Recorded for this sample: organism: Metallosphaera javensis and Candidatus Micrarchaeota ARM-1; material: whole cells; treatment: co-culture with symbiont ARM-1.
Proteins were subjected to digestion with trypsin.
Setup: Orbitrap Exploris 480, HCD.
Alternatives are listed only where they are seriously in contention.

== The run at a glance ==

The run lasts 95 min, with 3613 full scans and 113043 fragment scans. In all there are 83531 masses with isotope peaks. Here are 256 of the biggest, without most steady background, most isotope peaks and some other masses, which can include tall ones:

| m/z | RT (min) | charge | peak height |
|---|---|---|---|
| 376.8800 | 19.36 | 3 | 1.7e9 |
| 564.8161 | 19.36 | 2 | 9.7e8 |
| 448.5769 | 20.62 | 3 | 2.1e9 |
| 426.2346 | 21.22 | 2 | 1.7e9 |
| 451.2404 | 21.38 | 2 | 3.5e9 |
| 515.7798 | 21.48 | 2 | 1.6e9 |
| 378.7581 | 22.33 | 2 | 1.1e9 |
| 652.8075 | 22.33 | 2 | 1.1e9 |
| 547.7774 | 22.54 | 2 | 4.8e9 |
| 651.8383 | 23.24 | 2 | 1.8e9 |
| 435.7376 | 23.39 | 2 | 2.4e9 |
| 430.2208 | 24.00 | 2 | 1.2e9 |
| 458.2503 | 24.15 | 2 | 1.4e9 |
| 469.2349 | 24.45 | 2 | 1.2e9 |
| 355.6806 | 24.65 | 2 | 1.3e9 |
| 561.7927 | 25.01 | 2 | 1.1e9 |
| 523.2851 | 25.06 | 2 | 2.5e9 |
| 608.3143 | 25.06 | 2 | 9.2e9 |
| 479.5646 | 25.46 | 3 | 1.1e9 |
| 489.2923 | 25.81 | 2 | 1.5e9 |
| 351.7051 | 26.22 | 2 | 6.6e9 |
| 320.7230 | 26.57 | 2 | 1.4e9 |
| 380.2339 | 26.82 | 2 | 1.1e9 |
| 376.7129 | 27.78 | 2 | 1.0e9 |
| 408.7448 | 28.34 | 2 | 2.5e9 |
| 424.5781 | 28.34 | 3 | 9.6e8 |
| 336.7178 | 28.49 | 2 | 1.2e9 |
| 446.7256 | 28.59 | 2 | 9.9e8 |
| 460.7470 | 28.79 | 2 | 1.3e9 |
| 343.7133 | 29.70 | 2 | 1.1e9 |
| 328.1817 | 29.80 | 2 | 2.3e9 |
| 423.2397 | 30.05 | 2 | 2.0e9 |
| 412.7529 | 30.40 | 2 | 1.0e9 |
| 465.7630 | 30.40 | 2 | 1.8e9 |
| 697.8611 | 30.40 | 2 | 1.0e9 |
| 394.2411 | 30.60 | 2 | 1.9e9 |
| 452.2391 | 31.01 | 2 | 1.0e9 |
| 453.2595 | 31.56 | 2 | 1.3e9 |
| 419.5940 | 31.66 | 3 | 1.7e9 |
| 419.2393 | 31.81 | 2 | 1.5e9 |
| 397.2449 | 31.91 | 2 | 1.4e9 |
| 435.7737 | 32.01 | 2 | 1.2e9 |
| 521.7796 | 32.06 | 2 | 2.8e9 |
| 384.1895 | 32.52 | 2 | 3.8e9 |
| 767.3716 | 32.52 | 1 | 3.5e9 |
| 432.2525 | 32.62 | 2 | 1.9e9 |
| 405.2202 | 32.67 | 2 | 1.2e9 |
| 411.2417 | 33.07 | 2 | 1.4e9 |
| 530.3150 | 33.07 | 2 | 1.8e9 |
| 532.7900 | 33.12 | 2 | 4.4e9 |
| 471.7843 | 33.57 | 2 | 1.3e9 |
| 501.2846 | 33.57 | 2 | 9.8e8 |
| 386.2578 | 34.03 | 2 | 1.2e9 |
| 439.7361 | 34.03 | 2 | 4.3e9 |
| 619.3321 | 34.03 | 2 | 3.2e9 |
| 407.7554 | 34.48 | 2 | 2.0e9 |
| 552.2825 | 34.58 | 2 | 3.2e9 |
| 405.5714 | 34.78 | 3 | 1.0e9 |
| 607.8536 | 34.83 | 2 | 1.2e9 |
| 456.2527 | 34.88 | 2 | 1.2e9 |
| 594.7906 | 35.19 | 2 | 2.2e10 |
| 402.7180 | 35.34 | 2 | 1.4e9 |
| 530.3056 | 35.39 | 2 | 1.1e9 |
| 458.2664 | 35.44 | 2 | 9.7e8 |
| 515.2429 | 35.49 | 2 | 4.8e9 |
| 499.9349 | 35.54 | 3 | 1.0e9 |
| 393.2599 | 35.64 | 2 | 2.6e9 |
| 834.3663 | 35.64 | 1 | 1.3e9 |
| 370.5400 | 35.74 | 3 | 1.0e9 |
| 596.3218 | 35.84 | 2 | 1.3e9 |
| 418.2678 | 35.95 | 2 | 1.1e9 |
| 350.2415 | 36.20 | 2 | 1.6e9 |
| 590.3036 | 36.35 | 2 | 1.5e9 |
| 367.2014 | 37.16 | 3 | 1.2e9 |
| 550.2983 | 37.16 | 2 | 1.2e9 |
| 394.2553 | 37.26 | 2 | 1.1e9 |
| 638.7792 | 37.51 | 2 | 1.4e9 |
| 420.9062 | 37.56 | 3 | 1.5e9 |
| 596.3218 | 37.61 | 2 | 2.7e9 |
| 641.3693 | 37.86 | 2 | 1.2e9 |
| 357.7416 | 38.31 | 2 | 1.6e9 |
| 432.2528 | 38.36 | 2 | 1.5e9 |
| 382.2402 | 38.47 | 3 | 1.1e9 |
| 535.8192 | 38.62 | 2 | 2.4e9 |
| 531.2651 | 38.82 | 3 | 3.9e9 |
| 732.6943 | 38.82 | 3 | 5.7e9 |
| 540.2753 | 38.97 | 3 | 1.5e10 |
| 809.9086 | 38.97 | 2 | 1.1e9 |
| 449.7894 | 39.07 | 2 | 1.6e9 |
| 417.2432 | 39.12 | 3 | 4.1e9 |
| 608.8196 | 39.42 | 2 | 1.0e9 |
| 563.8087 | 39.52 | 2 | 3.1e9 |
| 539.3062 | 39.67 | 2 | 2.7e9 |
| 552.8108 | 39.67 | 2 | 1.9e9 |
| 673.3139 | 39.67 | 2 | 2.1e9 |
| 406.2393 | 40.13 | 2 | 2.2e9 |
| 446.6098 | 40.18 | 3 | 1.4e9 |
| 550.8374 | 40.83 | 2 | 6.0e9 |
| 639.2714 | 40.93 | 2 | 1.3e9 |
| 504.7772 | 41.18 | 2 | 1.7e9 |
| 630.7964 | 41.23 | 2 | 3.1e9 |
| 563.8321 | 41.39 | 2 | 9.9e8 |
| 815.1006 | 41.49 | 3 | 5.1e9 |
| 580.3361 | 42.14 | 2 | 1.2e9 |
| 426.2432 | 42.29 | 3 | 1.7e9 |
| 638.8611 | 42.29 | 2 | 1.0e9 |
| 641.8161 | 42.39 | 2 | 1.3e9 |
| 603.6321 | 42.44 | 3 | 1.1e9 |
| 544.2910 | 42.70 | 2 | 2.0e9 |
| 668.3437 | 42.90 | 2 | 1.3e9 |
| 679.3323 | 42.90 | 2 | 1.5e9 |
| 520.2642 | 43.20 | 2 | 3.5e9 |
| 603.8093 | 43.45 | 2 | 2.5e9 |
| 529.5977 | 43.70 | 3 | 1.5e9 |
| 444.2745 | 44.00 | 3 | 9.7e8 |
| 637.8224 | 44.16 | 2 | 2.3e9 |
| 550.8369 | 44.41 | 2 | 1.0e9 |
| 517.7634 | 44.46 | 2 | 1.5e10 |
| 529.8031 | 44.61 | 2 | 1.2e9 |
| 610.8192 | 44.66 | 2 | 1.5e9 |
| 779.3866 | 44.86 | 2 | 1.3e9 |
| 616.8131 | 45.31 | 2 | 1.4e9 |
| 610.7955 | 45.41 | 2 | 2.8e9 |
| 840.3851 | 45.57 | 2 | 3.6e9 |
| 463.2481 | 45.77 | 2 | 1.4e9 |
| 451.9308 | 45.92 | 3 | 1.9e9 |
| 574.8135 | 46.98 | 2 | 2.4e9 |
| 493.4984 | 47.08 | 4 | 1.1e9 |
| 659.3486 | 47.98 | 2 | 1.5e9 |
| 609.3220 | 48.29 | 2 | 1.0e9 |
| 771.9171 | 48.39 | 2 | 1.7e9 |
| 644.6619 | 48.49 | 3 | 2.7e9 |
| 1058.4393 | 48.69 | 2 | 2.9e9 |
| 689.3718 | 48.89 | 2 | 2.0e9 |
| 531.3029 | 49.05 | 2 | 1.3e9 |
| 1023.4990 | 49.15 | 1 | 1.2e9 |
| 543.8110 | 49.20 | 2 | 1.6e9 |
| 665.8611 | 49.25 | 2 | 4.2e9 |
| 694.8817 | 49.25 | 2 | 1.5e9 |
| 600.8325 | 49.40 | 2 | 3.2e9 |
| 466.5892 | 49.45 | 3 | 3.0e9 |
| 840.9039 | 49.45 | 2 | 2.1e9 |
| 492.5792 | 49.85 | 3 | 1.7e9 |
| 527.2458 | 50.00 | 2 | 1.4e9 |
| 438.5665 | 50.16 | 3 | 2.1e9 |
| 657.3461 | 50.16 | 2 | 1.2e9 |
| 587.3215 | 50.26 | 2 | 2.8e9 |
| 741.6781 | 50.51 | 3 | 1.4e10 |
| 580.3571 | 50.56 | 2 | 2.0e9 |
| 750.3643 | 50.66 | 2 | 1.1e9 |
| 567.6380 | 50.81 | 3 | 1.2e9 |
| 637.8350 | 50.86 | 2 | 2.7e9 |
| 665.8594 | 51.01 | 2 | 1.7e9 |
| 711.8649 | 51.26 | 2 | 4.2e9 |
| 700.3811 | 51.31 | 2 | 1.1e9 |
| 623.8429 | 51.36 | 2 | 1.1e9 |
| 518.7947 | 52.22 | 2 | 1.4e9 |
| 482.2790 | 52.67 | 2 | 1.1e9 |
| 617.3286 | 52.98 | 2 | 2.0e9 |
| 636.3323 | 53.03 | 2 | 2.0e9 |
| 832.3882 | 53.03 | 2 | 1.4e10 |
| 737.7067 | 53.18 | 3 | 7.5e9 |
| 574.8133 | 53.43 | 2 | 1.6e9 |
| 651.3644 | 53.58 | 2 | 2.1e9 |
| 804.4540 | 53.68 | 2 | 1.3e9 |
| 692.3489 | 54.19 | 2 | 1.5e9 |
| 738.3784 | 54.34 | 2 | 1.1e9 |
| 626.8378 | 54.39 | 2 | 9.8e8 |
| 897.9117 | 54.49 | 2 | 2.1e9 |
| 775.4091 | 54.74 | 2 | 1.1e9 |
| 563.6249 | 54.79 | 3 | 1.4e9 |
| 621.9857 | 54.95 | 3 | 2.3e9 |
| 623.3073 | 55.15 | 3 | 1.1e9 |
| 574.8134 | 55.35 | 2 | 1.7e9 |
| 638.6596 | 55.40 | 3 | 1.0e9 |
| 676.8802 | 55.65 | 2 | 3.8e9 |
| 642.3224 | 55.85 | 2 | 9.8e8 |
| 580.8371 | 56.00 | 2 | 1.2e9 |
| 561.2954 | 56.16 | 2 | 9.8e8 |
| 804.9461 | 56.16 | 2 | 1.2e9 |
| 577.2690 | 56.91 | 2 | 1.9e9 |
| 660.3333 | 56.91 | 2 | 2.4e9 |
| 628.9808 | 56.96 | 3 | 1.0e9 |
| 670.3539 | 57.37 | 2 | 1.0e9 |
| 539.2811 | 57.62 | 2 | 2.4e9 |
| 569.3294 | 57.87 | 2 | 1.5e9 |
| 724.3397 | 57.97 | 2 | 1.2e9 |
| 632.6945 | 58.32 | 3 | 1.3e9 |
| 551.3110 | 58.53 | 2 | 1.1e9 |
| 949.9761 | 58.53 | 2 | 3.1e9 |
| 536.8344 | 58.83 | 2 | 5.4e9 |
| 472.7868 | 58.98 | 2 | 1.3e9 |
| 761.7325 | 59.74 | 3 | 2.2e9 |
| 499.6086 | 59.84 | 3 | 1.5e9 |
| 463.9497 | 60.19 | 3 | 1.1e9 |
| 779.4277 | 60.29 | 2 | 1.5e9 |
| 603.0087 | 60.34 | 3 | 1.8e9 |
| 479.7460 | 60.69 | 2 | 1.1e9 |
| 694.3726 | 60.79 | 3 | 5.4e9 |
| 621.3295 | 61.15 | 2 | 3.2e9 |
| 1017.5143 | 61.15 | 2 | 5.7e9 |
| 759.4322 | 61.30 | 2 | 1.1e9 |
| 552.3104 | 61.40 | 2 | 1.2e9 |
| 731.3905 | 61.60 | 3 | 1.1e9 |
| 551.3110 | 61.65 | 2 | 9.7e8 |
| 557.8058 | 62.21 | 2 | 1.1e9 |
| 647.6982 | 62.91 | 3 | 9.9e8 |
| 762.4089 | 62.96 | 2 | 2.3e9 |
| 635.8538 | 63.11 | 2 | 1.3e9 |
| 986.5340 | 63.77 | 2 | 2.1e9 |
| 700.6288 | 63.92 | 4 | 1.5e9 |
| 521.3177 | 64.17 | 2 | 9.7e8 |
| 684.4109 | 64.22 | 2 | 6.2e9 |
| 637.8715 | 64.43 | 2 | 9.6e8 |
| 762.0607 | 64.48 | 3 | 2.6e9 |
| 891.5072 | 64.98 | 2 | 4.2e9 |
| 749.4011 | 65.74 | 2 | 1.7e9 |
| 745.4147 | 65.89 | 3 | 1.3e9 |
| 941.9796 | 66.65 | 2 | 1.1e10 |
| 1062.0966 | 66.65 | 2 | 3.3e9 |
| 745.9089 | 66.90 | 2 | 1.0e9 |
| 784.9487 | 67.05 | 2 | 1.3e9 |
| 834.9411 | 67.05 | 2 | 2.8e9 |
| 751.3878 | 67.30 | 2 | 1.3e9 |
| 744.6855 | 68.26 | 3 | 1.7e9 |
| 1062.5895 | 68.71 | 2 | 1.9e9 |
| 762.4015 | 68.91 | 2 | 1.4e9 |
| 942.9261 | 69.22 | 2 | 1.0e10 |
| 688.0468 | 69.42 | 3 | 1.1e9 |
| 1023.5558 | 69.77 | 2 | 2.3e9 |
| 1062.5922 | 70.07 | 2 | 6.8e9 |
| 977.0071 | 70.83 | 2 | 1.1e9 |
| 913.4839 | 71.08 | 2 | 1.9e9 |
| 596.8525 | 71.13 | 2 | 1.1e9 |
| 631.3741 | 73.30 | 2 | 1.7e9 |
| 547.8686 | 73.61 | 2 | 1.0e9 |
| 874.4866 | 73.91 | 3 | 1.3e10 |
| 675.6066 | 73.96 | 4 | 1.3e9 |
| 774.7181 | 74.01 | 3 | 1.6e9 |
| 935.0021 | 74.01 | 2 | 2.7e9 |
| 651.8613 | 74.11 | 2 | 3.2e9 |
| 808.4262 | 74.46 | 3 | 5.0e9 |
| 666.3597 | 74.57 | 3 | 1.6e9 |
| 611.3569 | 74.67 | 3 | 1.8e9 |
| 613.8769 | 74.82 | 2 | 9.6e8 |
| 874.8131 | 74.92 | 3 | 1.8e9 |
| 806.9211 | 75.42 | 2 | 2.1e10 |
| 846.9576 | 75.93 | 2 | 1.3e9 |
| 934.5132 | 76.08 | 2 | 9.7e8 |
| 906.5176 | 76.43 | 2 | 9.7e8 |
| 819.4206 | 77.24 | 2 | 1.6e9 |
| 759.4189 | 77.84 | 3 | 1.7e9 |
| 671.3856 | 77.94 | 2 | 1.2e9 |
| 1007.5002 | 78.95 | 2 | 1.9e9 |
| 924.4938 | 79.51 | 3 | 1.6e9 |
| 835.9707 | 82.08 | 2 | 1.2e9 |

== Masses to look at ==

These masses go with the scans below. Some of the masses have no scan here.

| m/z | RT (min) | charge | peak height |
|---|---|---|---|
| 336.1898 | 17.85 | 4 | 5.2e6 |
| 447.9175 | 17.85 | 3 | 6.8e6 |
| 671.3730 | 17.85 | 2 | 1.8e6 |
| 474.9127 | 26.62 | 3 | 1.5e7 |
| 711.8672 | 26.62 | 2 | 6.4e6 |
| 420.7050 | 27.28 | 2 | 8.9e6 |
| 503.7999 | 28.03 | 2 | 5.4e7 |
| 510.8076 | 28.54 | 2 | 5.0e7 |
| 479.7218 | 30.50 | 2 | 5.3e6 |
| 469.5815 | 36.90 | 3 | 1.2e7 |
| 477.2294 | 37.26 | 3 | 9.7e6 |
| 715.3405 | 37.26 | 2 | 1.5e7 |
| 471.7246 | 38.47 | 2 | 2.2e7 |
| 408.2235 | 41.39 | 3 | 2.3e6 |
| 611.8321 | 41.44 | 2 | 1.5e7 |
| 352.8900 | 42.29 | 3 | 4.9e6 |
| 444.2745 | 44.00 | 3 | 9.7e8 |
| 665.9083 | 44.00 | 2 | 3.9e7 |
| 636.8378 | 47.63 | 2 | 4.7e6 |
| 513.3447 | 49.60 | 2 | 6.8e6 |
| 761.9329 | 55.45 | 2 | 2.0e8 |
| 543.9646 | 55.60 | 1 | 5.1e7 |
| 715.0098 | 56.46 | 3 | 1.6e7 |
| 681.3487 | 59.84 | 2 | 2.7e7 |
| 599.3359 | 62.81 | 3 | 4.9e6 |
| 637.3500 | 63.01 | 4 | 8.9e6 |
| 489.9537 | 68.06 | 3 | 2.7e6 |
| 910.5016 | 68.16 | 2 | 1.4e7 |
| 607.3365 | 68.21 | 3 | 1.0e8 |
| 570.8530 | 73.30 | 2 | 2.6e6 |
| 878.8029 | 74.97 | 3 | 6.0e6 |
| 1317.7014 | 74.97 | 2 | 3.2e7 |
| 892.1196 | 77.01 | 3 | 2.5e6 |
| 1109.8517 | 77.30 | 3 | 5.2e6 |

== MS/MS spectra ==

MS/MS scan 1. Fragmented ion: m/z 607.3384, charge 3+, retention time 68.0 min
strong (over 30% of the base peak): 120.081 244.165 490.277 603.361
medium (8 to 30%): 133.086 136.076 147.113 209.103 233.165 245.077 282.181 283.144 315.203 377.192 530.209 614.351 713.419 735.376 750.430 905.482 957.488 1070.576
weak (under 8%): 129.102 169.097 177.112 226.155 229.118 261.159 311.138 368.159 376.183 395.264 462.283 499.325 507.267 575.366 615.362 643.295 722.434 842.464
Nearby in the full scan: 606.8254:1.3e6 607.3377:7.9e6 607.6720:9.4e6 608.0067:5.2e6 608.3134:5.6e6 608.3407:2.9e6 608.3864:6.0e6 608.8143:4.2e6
Likeliest peptide: HAPAIIFIDEVDAIAPK - near certain
Peak annotations:
- F immonium, 120.081
- y1-H2O, 129.102
- y1, 147.113
- AP internal, 169.097
- b2, 209.103
- y2-H2O, 226.155
- ID internal, 229.118
- IF-CO internal, 233.165
- y2, 244.165
- DE internal, 245.077
- IF internal, 261.159
- PAI internal, 282.181
- y3, 315.203
- b4, 377.192
- PAII internal, 395.264
- a5, 462.283
- b5, 490.277
- y5, 499.325
- a6, 575.366
- b6, 603.361
- y6, 614.351
- y7, 713.419
- a7, 722.434
- b7, 750.430
- y8, 842.464
- y9, 957.488
- y10, 1070.576

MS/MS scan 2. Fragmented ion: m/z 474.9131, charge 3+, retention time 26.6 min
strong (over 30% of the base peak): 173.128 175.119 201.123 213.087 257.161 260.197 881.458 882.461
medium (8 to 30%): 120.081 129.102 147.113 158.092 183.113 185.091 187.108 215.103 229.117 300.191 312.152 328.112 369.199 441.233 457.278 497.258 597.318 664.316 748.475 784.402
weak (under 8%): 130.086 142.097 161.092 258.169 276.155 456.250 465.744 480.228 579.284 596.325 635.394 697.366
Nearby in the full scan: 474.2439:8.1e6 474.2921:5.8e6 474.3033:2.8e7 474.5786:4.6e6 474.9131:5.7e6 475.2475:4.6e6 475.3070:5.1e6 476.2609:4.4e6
Likeliest peptide: TSEQVLSLM[Oxidation]KDR - toss-up
Peak annotations:
- y1-NH3, 158.092
- a2, 161.092
- y1, 175.119
- y11+++, 441.233

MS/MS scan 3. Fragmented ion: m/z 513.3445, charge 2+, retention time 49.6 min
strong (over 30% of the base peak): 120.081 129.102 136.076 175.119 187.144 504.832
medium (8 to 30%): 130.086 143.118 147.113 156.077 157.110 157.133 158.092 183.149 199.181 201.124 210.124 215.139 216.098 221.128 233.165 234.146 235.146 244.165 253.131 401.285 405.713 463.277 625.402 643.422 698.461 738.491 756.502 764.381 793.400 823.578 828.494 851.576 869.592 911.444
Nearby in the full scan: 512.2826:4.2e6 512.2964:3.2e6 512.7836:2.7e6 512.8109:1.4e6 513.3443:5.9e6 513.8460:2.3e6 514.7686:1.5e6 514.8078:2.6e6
Likeliest peptide: RLLIELLR - likely; else RLLLEILR - long shot
Peak annotations for the leading candidate:
- y1-H2O, 157.110
- y1-NH3, 158.092
- y1, 175.119
- y3, 401.285
- p-NH3++, 504.832
- b5, 625.402
- y5, 643.422
- b6, 738.491
- y6, 756.502
- a7, 823.578
- b7, 851.576
- y7, 869.592

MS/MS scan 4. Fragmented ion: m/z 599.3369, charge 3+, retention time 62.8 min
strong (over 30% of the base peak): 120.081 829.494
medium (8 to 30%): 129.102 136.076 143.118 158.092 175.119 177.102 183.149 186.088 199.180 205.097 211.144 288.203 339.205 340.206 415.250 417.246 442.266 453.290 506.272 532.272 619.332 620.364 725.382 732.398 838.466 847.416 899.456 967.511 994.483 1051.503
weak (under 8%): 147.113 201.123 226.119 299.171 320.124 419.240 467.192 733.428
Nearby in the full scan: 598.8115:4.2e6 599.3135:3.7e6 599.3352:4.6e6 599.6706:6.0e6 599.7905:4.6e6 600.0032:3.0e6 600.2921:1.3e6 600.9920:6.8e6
Likeliest peptide: GEKLPAELEPLISPFR - very likely
Peak annotations:
- F immonium, 120.081
- y1-NH3, 158.092
- y1, 175.119
- y7++, 415.250
- y3, 419.240
- y4, 506.272
- b7, 725.382
- y7, 829.494
- b8, 838.466
- b9, 967.511

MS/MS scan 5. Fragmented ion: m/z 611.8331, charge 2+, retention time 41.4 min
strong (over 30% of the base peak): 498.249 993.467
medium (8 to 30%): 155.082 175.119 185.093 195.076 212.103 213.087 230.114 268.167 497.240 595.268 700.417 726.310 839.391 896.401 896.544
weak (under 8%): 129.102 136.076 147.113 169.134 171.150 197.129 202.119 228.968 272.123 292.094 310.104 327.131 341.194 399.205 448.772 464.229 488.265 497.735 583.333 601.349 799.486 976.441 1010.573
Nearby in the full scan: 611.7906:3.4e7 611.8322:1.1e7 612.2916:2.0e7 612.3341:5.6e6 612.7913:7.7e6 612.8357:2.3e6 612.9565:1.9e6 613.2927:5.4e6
Likeliest peptide: DPNPVVIFGHK - near certain
Peak annotations:
- y1-H2O, 129.102
- y1, 147.113
- a2, 185.093
- b2-H2O, 195.076
- b2, 213.087
- b3-NH3, 310.104
- b3, 327.131
- y3, 341.194
- y8++, 448.772
- y4, 488.265
- y5, 601.349
- y6, 700.417
- y7, 799.486
- y8, 896.544
- y9, 1010.573

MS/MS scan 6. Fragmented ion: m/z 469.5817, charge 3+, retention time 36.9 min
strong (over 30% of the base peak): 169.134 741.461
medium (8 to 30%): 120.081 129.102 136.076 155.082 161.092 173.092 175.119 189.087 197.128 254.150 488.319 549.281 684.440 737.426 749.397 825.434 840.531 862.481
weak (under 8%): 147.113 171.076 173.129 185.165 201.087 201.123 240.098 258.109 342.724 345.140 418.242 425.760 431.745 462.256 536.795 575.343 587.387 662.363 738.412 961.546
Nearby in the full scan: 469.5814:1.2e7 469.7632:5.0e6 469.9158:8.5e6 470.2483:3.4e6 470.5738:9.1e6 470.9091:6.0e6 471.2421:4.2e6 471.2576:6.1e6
Likeliest peptide: TSEQVLSLMKDR - near certain
Peak annotations:
- a2, 161.092
- b2-H2O, 171.076
- y1, 175.119
- b2, 189.087
- SEQ internal, 345.140
- y3, 418.242
- y7++, 431.745
- y9-NH3++, 536.795
- y4, 549.281
- y5, 662.363
- y6, 749.397
- y7, 862.481
- y8, 961.546

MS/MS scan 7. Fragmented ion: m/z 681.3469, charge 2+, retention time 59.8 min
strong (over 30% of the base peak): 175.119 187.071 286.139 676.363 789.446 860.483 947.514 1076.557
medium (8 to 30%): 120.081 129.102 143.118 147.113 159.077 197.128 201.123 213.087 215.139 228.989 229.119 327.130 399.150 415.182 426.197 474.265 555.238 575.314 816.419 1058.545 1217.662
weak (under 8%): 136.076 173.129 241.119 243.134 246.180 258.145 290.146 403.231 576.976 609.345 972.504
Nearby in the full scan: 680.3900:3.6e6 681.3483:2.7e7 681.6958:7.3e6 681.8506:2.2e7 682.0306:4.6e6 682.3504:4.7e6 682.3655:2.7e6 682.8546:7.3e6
Likeliest peptide: DAVESAITTAIDR - near certain
Peak annotations:
- a2, 159.077
- y1, 175.119
- b2, 187.071
- IT-H2O internal, 197.128
- VE-CO internal, 201.123
- IT internal, 215.139
- VE internal, 229.119
- a3, 258.145
- b3, 286.139
- y2, 290.146
- y3, 403.231
- b4, 415.182
- y4, 474.265
- b6-H2O, 555.238
- y5, 575.314
- y6, 676.363
- y7, 789.446
- y8, 860.483
- y9, 947.514
- y10-H2O, 1058.545
- y10, 1076.557

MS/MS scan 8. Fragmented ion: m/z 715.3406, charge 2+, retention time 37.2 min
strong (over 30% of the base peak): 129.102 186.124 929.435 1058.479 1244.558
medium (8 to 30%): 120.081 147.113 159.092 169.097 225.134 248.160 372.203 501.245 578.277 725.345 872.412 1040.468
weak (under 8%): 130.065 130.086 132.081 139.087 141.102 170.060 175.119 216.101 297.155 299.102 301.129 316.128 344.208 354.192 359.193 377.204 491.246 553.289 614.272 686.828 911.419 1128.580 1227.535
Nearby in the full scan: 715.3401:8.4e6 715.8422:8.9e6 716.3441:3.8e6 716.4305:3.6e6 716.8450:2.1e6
Likeliest peptide: GKWEGFFSNETK - near certain
Peak annotations:
- F immonium, 120.081
- y1-H2O, 129.102
- y1-NH3, 130.086
- y1, 147.113
- W immonium, 159.092
- b2-NH3, 169.097
- b2, 186.124
- y2, 248.160
- WE internal, 316.128
- a3, 344.208
- b3-H2O, 354.192
- y3-H2O, 359.193
- b3, 372.203
- y3, 377.204
- y4, 491.246
- b4, 501.245
- y5, 578.277
- y10-NH3++, 614.272
- y11++, 686.828
- y6, 725.345
- y7, 872.412
- y8-H2O, 911.419
- y8, 929.435
- y9-H2O, 1040.468
- y9, 1058.479
- y10-NH3, 1227.535
- y10, 1244.558

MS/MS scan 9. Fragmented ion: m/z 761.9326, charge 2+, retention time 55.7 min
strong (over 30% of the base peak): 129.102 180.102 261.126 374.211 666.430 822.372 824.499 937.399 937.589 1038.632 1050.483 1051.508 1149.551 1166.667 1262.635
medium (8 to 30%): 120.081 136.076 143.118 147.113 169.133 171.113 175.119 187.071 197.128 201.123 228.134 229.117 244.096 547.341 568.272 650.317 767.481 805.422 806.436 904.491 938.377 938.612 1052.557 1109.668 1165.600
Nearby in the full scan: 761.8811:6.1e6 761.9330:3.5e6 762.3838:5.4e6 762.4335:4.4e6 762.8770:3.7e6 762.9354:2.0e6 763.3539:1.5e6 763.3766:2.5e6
Likeliest peptide: GIGEGATIGTPPALLR - likely; else GIGEGATIGTPPALIR - long shot
Peak annotations for the leading candidate:
- a2, 143.118
- b2, 171.113
- y1, 175.119
- b3, 228.134
- b7-H2O, 568.272
- y6, 666.430
- y7, 767.481
- y8, 824.499
- y9, 937.589
- y10, 1038.632
- y11, 1109.668

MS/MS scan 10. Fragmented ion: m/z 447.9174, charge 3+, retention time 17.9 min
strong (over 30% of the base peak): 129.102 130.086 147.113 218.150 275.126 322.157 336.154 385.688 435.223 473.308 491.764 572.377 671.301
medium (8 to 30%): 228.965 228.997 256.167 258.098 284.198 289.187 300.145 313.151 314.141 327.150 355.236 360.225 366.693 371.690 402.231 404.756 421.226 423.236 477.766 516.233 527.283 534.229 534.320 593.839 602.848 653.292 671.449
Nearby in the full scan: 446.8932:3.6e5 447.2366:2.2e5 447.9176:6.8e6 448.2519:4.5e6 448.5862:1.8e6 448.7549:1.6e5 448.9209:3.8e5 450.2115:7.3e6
Likeliest peptide: HHTGTHVVLAAAK - near certain
Peak annotations:
- y1-H2O, 129.102
- y1-NH3, 130.086
- y1, 147.113
- y2, 218.150
- LAA internal, 256.167
- b2, 275.126
- VLA internal, 284.198
- y3, 289.187
- b6-H2O++, 327.150
- b6++, 336.154
- VLAA internal, 355.236
- y4, 360.225
- b7++, 385.688
- y12+++, 402.231
- y8++, 404.756
- b8++, 435.223
- y5, 473.308
- b9++, 491.764
- b5-H2O, 516.233
- b10++, 527.283
- y11++, 534.320
- y6, 572.377
- y12-H2O++, 593.839
- y12++, 602.848
- b6-H2O, 653.292
- b6, 671.301
- y7, 671.449

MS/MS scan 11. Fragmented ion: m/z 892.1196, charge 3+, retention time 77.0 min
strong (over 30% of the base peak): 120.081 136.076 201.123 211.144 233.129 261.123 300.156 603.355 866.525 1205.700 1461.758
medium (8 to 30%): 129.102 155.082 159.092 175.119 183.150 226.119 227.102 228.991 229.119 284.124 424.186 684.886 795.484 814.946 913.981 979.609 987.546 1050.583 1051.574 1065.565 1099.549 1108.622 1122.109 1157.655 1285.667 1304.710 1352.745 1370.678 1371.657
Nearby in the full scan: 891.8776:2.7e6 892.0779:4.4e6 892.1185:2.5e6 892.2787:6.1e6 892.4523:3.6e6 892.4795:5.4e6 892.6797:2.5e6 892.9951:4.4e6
Likeliest peptide: VSGLSVDFYSEWFAVDLVLDEKR - toss-up
Peak annotations:
- F immonium, 120.081
- Y immonium, 136.076
- W immonium, 159.092
- y1, 175.119
- b3-H2O, 226.119
- y8, 987.546
- y10, 1157.655
- y11, 1304.710

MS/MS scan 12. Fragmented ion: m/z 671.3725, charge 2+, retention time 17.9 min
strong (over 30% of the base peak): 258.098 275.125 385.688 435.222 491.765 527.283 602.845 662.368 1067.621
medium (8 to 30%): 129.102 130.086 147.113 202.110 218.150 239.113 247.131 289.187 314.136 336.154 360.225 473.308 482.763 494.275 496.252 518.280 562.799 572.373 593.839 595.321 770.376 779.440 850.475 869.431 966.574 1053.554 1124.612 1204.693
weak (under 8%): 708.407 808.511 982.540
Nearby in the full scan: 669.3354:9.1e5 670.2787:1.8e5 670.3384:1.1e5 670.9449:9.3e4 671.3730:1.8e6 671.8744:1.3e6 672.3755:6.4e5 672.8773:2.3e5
Same neutral mass as scan 10, in a different charge state and at about the same time. Shared peaks include that scan's b10++, y1, y2, y3, y4, y5, y6 and y12++.
Likeliest peptide: HHTGTHVVLAAAK - near certain
Peak annotations:
- y1-H2O, 129.102
- y1-NH3, 130.086
- y1, 147.113
- y2, 218.150
- HT internal, 239.113
- a2, 247.131
- b2, 275.125
- y3, 289.187
- b6++, 336.154
- y4, 360.225
- b7++, 385.688
- b8++, 435.222
- y5, 473.308
- b9-H2O++, 482.763
- b9++, 491.765
- b10-H2O++, 518.280
- b10++, 527.283
- b11++, 562.799
- y6, 572.373
- y12-H2O++, 593.839
- y12++, 602.845
- p-H2O++, 662.368
- b7, 770.376
- y8, 808.511
- b8, 869.431
- y10, 966.574
- b10, 1053.554
- y11, 1067.621
- y12, 1204.693

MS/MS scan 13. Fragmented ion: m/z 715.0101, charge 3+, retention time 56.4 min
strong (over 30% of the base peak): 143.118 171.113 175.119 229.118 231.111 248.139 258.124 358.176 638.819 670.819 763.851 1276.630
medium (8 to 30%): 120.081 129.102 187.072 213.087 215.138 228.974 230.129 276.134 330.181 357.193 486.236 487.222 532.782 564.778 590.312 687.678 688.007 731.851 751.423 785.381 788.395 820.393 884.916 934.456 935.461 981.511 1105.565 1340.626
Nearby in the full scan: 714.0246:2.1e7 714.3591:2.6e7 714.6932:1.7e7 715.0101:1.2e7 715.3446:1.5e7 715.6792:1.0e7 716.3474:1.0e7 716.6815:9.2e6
Likeliest peptide: no peptide assigned

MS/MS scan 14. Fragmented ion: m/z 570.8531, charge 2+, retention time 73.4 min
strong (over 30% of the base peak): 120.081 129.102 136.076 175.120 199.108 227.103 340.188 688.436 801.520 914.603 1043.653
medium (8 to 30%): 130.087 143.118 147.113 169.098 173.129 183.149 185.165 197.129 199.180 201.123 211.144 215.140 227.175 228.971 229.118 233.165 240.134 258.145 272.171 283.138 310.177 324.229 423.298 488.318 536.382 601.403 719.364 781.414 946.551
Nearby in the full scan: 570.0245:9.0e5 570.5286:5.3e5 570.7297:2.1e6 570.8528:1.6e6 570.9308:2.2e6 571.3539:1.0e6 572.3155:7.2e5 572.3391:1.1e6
Likeliest peptide: PELLSLLSLR - near certain
Peak annotations:
- LS-CO internal, 173.129
- y1, 175.120
- a2, 199.108
- LL-CO internal, 199.180
- LS internal, 201.123
- b2, 227.103
- LL internal, 227.175
- b3, 340.188
- y4, 488.318
- y5, 601.403
- y6, 688.436
- y7, 801.520
- y8, 914.603
- y9, 1043.653

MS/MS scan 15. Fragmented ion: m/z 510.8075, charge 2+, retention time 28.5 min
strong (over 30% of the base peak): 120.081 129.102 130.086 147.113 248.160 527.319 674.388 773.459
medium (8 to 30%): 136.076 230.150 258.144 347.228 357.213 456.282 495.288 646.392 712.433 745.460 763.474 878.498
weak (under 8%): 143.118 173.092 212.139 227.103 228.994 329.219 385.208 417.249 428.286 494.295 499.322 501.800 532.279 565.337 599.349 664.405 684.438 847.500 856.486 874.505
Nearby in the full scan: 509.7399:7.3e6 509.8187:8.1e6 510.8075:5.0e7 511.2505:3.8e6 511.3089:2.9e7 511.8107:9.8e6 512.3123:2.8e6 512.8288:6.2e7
Likeliest peptide: unidentified

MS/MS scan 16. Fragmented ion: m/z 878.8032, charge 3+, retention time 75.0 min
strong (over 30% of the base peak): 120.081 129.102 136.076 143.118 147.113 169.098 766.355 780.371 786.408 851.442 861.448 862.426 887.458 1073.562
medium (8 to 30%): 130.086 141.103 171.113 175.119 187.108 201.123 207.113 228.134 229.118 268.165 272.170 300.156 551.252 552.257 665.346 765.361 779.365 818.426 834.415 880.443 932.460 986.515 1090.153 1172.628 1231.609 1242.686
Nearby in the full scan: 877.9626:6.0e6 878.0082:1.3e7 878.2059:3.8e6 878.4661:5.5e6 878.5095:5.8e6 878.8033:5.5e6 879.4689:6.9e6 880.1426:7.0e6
Likeliest peptide: SVGDVEVVEAPLPAVVSVTGEINTPR - very likely
Peak annotations:
- b2-H2O, 169.098
- y1, 175.119
- b2, 187.108
- PAV internal, 268.165
- y2, 272.170
- VEA internal, 300.156
- y7, 786.408
- y8, 887.458
- y9, 986.515
- y10, 1073.562
- y11, 1172.628

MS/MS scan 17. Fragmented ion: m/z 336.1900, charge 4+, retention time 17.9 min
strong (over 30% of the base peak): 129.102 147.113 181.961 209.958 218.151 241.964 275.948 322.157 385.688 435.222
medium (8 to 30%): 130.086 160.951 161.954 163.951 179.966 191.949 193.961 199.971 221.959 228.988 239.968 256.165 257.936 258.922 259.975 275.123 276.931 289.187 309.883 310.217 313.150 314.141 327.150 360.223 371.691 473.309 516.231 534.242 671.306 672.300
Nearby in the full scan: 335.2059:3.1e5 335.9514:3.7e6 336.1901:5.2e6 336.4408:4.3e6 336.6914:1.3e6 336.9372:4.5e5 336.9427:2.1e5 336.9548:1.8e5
The same neutral mass as scan 12, in a different charge state and at about the same time. Recurring here: that scan's b2, b7++, b8++, y1, y2, y3, y4 and y5.
Likeliest peptide: HHTGTHVVLAAAK - near certain
Peak annotations:
- y1-H2O, 129.102
- y1-NH3, 130.086
- y1, 147.113
- y2, 218.151
- LAA internal, 256.165
- b2, 275.123
- y3, 289.187
- b6-H2O++, 327.150
- y4, 360.223
- b7++, 385.688
- b8++, 435.222
- y5, 473.309
- b5-H2O, 516.231
- b5, 534.242
- b6, 671.306

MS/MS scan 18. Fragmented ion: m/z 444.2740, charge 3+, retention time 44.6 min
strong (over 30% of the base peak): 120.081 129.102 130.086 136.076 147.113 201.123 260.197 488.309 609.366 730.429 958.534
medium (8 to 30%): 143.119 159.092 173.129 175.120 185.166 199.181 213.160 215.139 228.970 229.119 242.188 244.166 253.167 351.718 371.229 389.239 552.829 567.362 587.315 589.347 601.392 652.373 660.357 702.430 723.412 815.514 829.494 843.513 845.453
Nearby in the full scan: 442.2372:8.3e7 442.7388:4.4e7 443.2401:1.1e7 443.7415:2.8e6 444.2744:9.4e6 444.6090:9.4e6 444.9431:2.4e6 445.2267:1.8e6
Likeliest peptide: ILRPSYLVELK - near certain
Peak annotations:
- y1-H2O, 129.102
- y1-NH3, 130.086
- Y immonium, 136.076
- y1, 147.113
- LV-CO internal, 185.166
- a2, 199.181
- VE-CO internal, 201.123
- LV internal, 213.160
- VE internal, 229.119
- y2-H2O, 242.188
- y2, 260.197
- y3-H2O, 371.229
- y3, 389.239
- y4, 488.309
- y9++, 552.829
- b5, 567.362
- y5, 601.392
- y10++, 609.366
- a6, 702.430
- b6, 730.429
- a7, 815.514
- b7, 843.513

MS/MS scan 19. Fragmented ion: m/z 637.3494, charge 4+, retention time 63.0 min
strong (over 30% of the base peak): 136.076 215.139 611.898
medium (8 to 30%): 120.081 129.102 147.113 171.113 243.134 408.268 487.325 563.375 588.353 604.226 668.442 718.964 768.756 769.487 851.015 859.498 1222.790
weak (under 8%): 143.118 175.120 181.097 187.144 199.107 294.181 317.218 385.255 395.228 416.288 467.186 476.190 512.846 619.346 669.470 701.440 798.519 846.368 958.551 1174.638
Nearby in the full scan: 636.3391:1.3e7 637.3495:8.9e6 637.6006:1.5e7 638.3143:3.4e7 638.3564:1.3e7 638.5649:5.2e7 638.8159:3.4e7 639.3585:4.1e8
Likeliest peptide: LEPTEM[Oxidation]EYTTLPTLIEK[Methyl]LK[Methyl]PR - likely
Peak annotations:
- Y immonium, 136.076
- PT-CO internal, 171.113
- y1, 175.120
- PT-H2O internal, 181.097
- PT internal, 199.107
- a2, 215.139
- b2, 243.134
- y10+++, 408.268
- y8++, 512.846
- y9++, 563.375
- PTEM[Oxidation]E internal, 604.226
- y10++, 611.898
- y11++, 668.442
- y12++, 718.964
- y19+++, 768.756
- y13++, 769.487
- y6, 798.519
- y14++, 851.015
- y10, 1222.790

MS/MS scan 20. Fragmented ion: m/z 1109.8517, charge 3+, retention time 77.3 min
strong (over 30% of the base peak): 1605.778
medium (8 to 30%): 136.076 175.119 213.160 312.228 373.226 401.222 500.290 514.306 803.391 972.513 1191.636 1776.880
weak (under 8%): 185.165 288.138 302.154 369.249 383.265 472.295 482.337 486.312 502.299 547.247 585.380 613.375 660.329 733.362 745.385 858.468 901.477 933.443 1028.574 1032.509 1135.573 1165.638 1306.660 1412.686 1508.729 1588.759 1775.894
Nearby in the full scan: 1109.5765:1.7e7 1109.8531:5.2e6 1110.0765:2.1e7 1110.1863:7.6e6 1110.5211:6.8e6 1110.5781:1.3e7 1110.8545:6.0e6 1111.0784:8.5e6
Likeliest peptide: NRYEAVAEVDETIDYFNYYAQLLEENR - very likely
Peak annotations:
- Y immonium, 136.076
- y1, 175.119
- y4, 547.247
- y5, 660.329
- b6, 733.362
- y7, 901.477
- b8, 933.443
- y8, 972.513
- b9, 1032.509
- y9, 1135.573
- y11, 1412.686

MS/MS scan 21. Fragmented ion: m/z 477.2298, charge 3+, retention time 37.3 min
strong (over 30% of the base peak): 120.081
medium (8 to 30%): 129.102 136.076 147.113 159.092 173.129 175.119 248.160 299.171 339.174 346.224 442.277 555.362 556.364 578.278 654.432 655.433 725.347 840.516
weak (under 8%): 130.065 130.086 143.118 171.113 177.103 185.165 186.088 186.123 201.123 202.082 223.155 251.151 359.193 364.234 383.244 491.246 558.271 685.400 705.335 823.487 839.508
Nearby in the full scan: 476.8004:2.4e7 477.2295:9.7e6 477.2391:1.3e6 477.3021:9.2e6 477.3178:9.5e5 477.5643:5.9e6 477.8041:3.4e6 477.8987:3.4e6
The same neutral mass as scan 8, in a different charge state and at about the same time. Recurring here: that scan's b2, y1, y2, y4, y5 and y6.
Likeliest peptide: GKWEGFFSNETK - near certain
Peak annotations:
- F immonium, 120.081
- y1-H2O, 129.102
- y1-NH3, 130.086
- y1, 147.113
- W immonium, 159.092
- b2, 186.123
- SN internal, 202.082
- y2, 248.160
- y3-H2O, 359.193
- y4, 491.246
- b5, 558.271
- y5, 578.278
- b6, 705.335
- y6, 725.347

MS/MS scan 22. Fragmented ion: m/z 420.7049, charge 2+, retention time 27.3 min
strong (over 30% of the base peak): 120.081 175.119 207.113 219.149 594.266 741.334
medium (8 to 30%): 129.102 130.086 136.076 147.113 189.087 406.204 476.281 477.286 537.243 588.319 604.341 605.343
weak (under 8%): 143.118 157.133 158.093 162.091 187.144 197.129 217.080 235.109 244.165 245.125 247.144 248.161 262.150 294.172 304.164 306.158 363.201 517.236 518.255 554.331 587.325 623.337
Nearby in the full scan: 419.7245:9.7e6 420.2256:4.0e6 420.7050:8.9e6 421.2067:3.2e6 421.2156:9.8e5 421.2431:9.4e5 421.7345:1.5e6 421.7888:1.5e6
Likeliest peptide: VFGMGSSR - near certain
Peak annotations:
- F immonium, 120.081
- y1-NH3, 158.093
- y1, 175.119
- a2, 219.149
- y2-NH3, 245.125
- b2, 247.144
- y2, 262.150
- b3, 304.164
- y4, 406.204
- y5, 537.243
- y6, 594.266
- y7, 741.334

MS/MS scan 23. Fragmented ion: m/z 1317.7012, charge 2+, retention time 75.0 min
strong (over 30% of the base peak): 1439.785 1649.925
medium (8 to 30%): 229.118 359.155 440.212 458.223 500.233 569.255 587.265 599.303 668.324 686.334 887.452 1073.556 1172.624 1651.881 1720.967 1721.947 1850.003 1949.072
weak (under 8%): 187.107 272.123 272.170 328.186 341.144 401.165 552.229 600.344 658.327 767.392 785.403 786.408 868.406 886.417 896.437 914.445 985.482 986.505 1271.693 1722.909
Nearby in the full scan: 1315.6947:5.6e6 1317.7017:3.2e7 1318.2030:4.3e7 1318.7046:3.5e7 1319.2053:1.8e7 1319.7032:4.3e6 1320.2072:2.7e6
The same neutral mass as scan 16, in a different charge state and at about the same time. Recurring here: scan 16's b2, y2, y7, y8, y10 and y11.
Likeliest peptide: SVGDVEVVEAPLPAVVSVTGEINTPR - near certain
Peak annotations:
- b2, 187.107
- VE internal, 229.118
- VGD internal, 272.123
- y2, 272.170
- VEV internal, 328.186
- b4-H2O, 341.144
- b4, 359.155
- GDVE internal, 401.165
- b5-H2O, 440.212
- b5, 458.223
- b6-H2O, 569.255
- b6, 587.265
- y5, 600.344
- b7-H2O, 668.324
- b7, 686.334
- b8-H2O, 767.392
- b8, 785.403
- y7, 786.408
- y8, 887.452
- b9-H2O, 896.437
- b9, 914.445
- b10, 985.482
- y10, 1073.556
- y11, 1172.624
- y12, 1271.693
- y14, 1439.785
- y16, 1649.925
- y17, 1720.967
- y18, 1850.003
- y19, 1949.072

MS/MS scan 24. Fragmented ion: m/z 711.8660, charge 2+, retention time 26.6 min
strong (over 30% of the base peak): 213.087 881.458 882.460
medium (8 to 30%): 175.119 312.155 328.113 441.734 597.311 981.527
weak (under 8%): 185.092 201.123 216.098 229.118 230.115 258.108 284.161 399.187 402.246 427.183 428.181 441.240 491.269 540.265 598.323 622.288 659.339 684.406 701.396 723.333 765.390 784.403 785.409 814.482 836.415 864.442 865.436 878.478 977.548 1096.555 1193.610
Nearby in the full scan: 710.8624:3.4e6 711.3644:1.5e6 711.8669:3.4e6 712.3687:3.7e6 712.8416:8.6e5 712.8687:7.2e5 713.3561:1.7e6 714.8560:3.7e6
Against scan 6, the neutral mass is about 15.99 Da heavier. Shared peaks include that scan's y1. Moved by the same mass: scan 6's y6 to 765.390, y7 to 878.478, y8 to 977.548.
Likeliest peptide: TSEQVLSLM[Oxidation]KDR - very likely
Peak annotations:
- y1, 175.119
- b4-H2O, 428.181
- y6-CH4SO, 701.396
- y6, 765.390
- y7-CH4SO, 814.482
- y7, 878.478
- y8, 977.548

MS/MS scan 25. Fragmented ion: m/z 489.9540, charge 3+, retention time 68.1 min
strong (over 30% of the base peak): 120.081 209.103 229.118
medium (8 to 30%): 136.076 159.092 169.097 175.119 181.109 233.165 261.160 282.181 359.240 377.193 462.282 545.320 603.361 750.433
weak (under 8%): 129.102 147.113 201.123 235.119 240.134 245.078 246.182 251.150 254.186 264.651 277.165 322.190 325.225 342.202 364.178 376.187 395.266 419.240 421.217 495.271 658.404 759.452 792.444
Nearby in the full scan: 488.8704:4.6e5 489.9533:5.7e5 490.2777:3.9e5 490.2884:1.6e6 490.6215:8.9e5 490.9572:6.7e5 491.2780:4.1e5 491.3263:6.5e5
Likeliest peptide: HPFLLTTLWLAR - near certain
Peak annotations:
- F immonium, 120.081
- W immonium, 159.092
- y1, 175.119
- b2, 235.119
- y4-NH3++, 264.651
- y3, 359.240
- b3-H2O, 364.178
- b4, 495.271
- y4, 545.320
- y5, 658.404
- y6, 759.452
- b7-H2O, 792.444

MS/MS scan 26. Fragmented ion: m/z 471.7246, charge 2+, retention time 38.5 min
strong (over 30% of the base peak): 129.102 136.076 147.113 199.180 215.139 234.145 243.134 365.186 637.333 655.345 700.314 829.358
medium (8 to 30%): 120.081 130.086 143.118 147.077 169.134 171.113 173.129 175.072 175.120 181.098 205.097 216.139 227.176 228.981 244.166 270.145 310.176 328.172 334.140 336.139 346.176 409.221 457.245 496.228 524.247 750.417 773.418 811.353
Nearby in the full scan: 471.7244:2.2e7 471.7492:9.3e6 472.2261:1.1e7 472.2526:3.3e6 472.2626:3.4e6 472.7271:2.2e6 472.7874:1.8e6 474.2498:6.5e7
Likeliest peptide: LEGFMMSK - near certain
Peak annotations:
- F immonium, 120.081
- y1-H2O, 129.102
- y1-NH3, 130.086
- y1, 147.113
- GF internal, 205.097
- a2, 215.139
- a2 isotope, 216.139
- y2, 234.145
- b2, 243.134
- EGF internal, 334.140
- GFM internal, 336.139
- y3, 365.186
- y4, 496.228
- y6, 700.314
- y7-H2O, 811.353
- y7, 829.358

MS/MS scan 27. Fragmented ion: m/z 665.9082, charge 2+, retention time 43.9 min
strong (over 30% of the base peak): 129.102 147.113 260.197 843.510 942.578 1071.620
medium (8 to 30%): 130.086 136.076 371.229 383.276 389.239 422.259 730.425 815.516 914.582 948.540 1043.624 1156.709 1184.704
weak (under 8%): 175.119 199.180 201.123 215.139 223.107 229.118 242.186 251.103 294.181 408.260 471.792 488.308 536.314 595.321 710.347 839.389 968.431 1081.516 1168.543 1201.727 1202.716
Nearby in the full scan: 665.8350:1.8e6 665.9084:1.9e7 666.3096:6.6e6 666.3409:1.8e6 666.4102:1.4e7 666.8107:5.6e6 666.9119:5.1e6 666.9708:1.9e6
The same neutral mass as scan 18, at another charge. Shared peaks include scan 18's b6, b7, y1, y2, y3 and y4.
Likeliest peptide: ILRPSYLVELK - near certain
Peak annotations:
- y1-H2O, 129.102
- y1-NH3, 130.086
- Y immonium, 136.076
- y1, 147.113
- a2, 199.180
- VE-CO internal, 201.123
- SY-CO internal, 223.107
- VE internal, 229.118
- y2-H2O, 242.186
- SY internal, 251.103
- y2, 260.197
- y3-H2O, 371.229
- b3, 383.276
- y3, 389.239
- b7++, 422.259
- b8++, 471.792
- y4, 488.308
- b9++, 536.314
- b6, 730.425
- a7, 815.516
- b7, 843.510
- a8, 914.582
- b8, 942.578
- y8, 948.540
- a9, 1043.624
- b9, 1071.620
- a10, 1156.709
- b10, 1184.704

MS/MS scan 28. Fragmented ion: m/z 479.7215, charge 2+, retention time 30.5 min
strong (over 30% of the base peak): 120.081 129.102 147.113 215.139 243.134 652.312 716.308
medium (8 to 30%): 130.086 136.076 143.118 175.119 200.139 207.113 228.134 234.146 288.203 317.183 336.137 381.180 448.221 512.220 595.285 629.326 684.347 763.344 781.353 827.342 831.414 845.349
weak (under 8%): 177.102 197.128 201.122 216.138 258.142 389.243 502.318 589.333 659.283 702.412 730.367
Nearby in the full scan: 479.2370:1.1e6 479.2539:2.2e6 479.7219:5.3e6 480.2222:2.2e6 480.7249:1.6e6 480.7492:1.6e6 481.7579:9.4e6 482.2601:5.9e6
Relative to scan 26, this peptide measures about 15.99 Da heavier. Recurring here: scan 26's b2, y1 and y2. Moved by the same mass: scan 26's y3 to 381.180, y4 to 512.220, y6 to 716.308, y7 to 845.349.
Likeliest peptide: LEGFMM[Oxidation]SK - very likely
Peak annotations:
- F immonium, 120.081
- y1-H2O, 129.102
- y1-NH3, 130.086
- y1, 147.113
- a2, 215.139
- y2-H2O, 216.138
- y2, 234.146
- b2, 243.134
- y3-CH4SO, 317.183
- GFM internal, 336.137
- y3, 381.180
- y4-CH4SO, 448.221
- y4, 512.220
- y6-CH4SO, 652.312
- y5, 659.283
- y6, 716.308
- y7-CH4SO, 781.353
- y7-H2O, 827.342
- y7, 845.349

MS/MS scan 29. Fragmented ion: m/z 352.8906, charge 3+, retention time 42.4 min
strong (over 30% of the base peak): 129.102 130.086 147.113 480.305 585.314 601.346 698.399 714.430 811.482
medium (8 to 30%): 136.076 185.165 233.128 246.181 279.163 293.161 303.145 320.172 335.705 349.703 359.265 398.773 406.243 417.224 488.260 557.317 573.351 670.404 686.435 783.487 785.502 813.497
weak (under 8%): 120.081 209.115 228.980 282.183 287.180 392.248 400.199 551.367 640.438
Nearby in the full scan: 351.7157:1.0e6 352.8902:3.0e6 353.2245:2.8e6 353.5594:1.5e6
Likeliest peptide: PYRPAILVK - near certain
Peak annotations:
- y1-H2O, 129.102
- y1-NH3, 130.086
- Y immonium, 136.076
- y1, 147.113
- b3++, 209.115
- a2, 233.128
- y2, 246.181
- PAI internal, 282.183
- b5++, 293.161
- YR internal, 320.172
- b6++, 349.703
- y3, 359.265
- y7++, 398.773
- b3-NH3, 400.199
- b7++, 406.243
- b3, 417.224
- y8++, 480.305
- YRPA internal, 488.260
- a5, 557.317
- b5, 585.314
- y6, 640.438
- a6, 670.404
- b6, 698.399
- a7, 783.487
- b7, 811.482

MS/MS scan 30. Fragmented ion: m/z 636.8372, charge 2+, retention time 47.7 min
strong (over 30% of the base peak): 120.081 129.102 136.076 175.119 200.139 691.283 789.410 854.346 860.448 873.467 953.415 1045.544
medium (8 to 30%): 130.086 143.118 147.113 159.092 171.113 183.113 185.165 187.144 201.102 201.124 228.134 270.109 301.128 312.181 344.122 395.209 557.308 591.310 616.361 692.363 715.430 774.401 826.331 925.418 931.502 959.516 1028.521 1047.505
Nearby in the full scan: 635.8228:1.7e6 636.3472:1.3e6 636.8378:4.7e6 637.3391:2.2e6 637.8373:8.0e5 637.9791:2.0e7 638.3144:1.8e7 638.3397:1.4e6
Likeliest peptide: NLNSEVWVVGR - near certain
Peak annotations:
- W immonium, 159.092
- y1, 175.119
- a2, 200.139
- b2, 228.134
- y5, 616.361
- y6, 715.430
- y8, 931.502
- y9-NH3, 1028.521
- y9, 1045.544

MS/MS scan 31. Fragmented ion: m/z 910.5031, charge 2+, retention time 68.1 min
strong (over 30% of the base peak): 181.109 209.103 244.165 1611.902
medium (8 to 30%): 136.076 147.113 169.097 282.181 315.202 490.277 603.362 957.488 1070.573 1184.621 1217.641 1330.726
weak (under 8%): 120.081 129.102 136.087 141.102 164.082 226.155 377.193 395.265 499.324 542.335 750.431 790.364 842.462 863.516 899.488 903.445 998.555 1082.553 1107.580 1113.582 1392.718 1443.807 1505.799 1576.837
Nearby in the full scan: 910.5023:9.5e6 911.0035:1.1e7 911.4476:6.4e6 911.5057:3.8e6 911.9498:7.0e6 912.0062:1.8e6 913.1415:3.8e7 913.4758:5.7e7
Same neutral mass as scan 1, at another charge and at about the same time. Shared peaks include that scan's b7, y1, y2, y3, y5, y8, y9 and y10.
Likeliest peptide: HAPAIIFIDEVDAIAPK - near certain
Peak annotations:
- F immonium, 120.081
- y1-H2O, 129.102
- AP-CO internal, 141.102
- y1, 147.113
- AP internal, 169.097
- a2, 181.109
- b2, 209.103
- y2-H2O, 226.155
- y2, 244.165
- PAI internal, 282.181
- y3, 315.202
- b4, 377.193
- PAII internal, 395.265
- b5, 490.277
- y5, 499.324
- PAIIF internal, 542.335
- b6, 603.362
- b7, 750.431
- y8, 842.462
- b8, 863.516
- y9, 957.488
- y10, 1070.573
- b10, 1107.580
- y11, 1217.641
- y12, 1330.726
- b13, 1392.718
- y13, 1443.807
- b14, 1505.799
- b15, 1576.837
- y15, 1611.902

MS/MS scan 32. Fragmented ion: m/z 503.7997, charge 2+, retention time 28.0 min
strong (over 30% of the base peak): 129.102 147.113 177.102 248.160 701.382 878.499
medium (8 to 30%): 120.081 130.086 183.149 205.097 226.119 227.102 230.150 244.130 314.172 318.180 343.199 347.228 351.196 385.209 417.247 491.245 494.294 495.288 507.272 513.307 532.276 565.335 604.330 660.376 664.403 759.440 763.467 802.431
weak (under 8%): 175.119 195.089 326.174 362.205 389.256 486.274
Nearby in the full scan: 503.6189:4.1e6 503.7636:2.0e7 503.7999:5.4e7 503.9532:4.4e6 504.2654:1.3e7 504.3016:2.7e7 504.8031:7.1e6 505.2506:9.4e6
Likeliest peptide: KDVVAFVTK - near certain
Peak annotations:
- F immonium, 120.081
- y1-H2O, 129.102
- y1-NH3, 130.086
- y1, 147.113
- b2-H2O, 226.119
- b2-NH3, 227.102
- y2-H2O, 230.150
- b2, 244.130
- y2, 248.160
- DVV internal, 314.172
- VAF internal, 318.180
- b3-NH3, 326.174
- b3, 343.199
- y3, 347.228
- DVVA internal, 385.209
- VVAF internal, 417.247
- y4, 494.294
- p-NH3++, 495.288
- b5, 513.307
- y5, 565.335
- b6, 660.376
- y6, 664.403
- b7, 759.440
- y7, 763.467
- y8, 878.499

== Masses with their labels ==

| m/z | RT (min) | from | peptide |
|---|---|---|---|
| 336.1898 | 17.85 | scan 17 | HHTGTHVVLAAAK |
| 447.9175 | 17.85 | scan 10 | HHTGTHVVLAAAK |
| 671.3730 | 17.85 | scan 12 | HHTGTHVVLAAAK |
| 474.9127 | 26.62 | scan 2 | TSEQVLSLM[Oxidation]KDR (uncertain) |
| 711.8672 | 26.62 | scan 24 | TSEQVLSLM[Oxidation]KDR |
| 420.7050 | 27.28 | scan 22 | VFGMGSSR |
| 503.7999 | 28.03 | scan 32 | KDVVAFVTK |
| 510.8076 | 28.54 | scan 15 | unassigned |
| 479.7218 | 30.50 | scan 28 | LEGFMM[Oxidation]SK |
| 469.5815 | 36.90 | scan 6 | TSEQVLSLMKDR |
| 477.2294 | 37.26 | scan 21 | GKWEGFFSNETK |
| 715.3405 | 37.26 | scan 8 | GKWEGFFSNETK |
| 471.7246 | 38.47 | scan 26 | LEGFMMSK |
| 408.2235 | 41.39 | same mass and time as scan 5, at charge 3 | DPNPVVIFGHK |
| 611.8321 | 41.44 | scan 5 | DPNPVVIFGHK |
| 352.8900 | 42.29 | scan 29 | PYRPAILVK |
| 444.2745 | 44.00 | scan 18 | ILRPSYLVELK |
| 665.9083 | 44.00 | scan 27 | ILRPSYLVELK |
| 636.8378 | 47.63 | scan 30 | NLNSEVWVVGR |
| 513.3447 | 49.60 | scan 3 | RLLIELLR (I or L uncertain) |
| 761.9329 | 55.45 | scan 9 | GIGEGATIGTPPALLR (I or L uncertain) |
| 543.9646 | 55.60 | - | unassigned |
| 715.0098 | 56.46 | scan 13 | unassigned |
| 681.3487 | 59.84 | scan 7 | DAVESAITTAIDR |
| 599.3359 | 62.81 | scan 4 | GEKLPAELEPLISPFR |
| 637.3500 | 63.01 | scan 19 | LEPTEM[Oxidation]EYTTLPTLIEK[Methyl]LK[Methyl]PR (uncertain) |
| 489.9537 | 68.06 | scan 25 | HPFLLTTLWLAR |
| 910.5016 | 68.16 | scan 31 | HAPAIIFIDEVDAIAPK |
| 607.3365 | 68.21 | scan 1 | HAPAIIFIDEVDAIAPK |
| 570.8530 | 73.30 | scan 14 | PELLSLLSLR |
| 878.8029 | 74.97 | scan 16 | SVGDVEVVEAPLPAVVSVTGEINTPR |
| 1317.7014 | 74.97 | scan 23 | SVGDVEVVEAPLPAVVSVTGEINTPR |
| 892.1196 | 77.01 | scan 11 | VSGLSVDFYSEWFAVDLVLDEKR (uncertain) |
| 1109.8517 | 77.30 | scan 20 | NRYEAVAEVDETIDYFNYYAQLLEENR |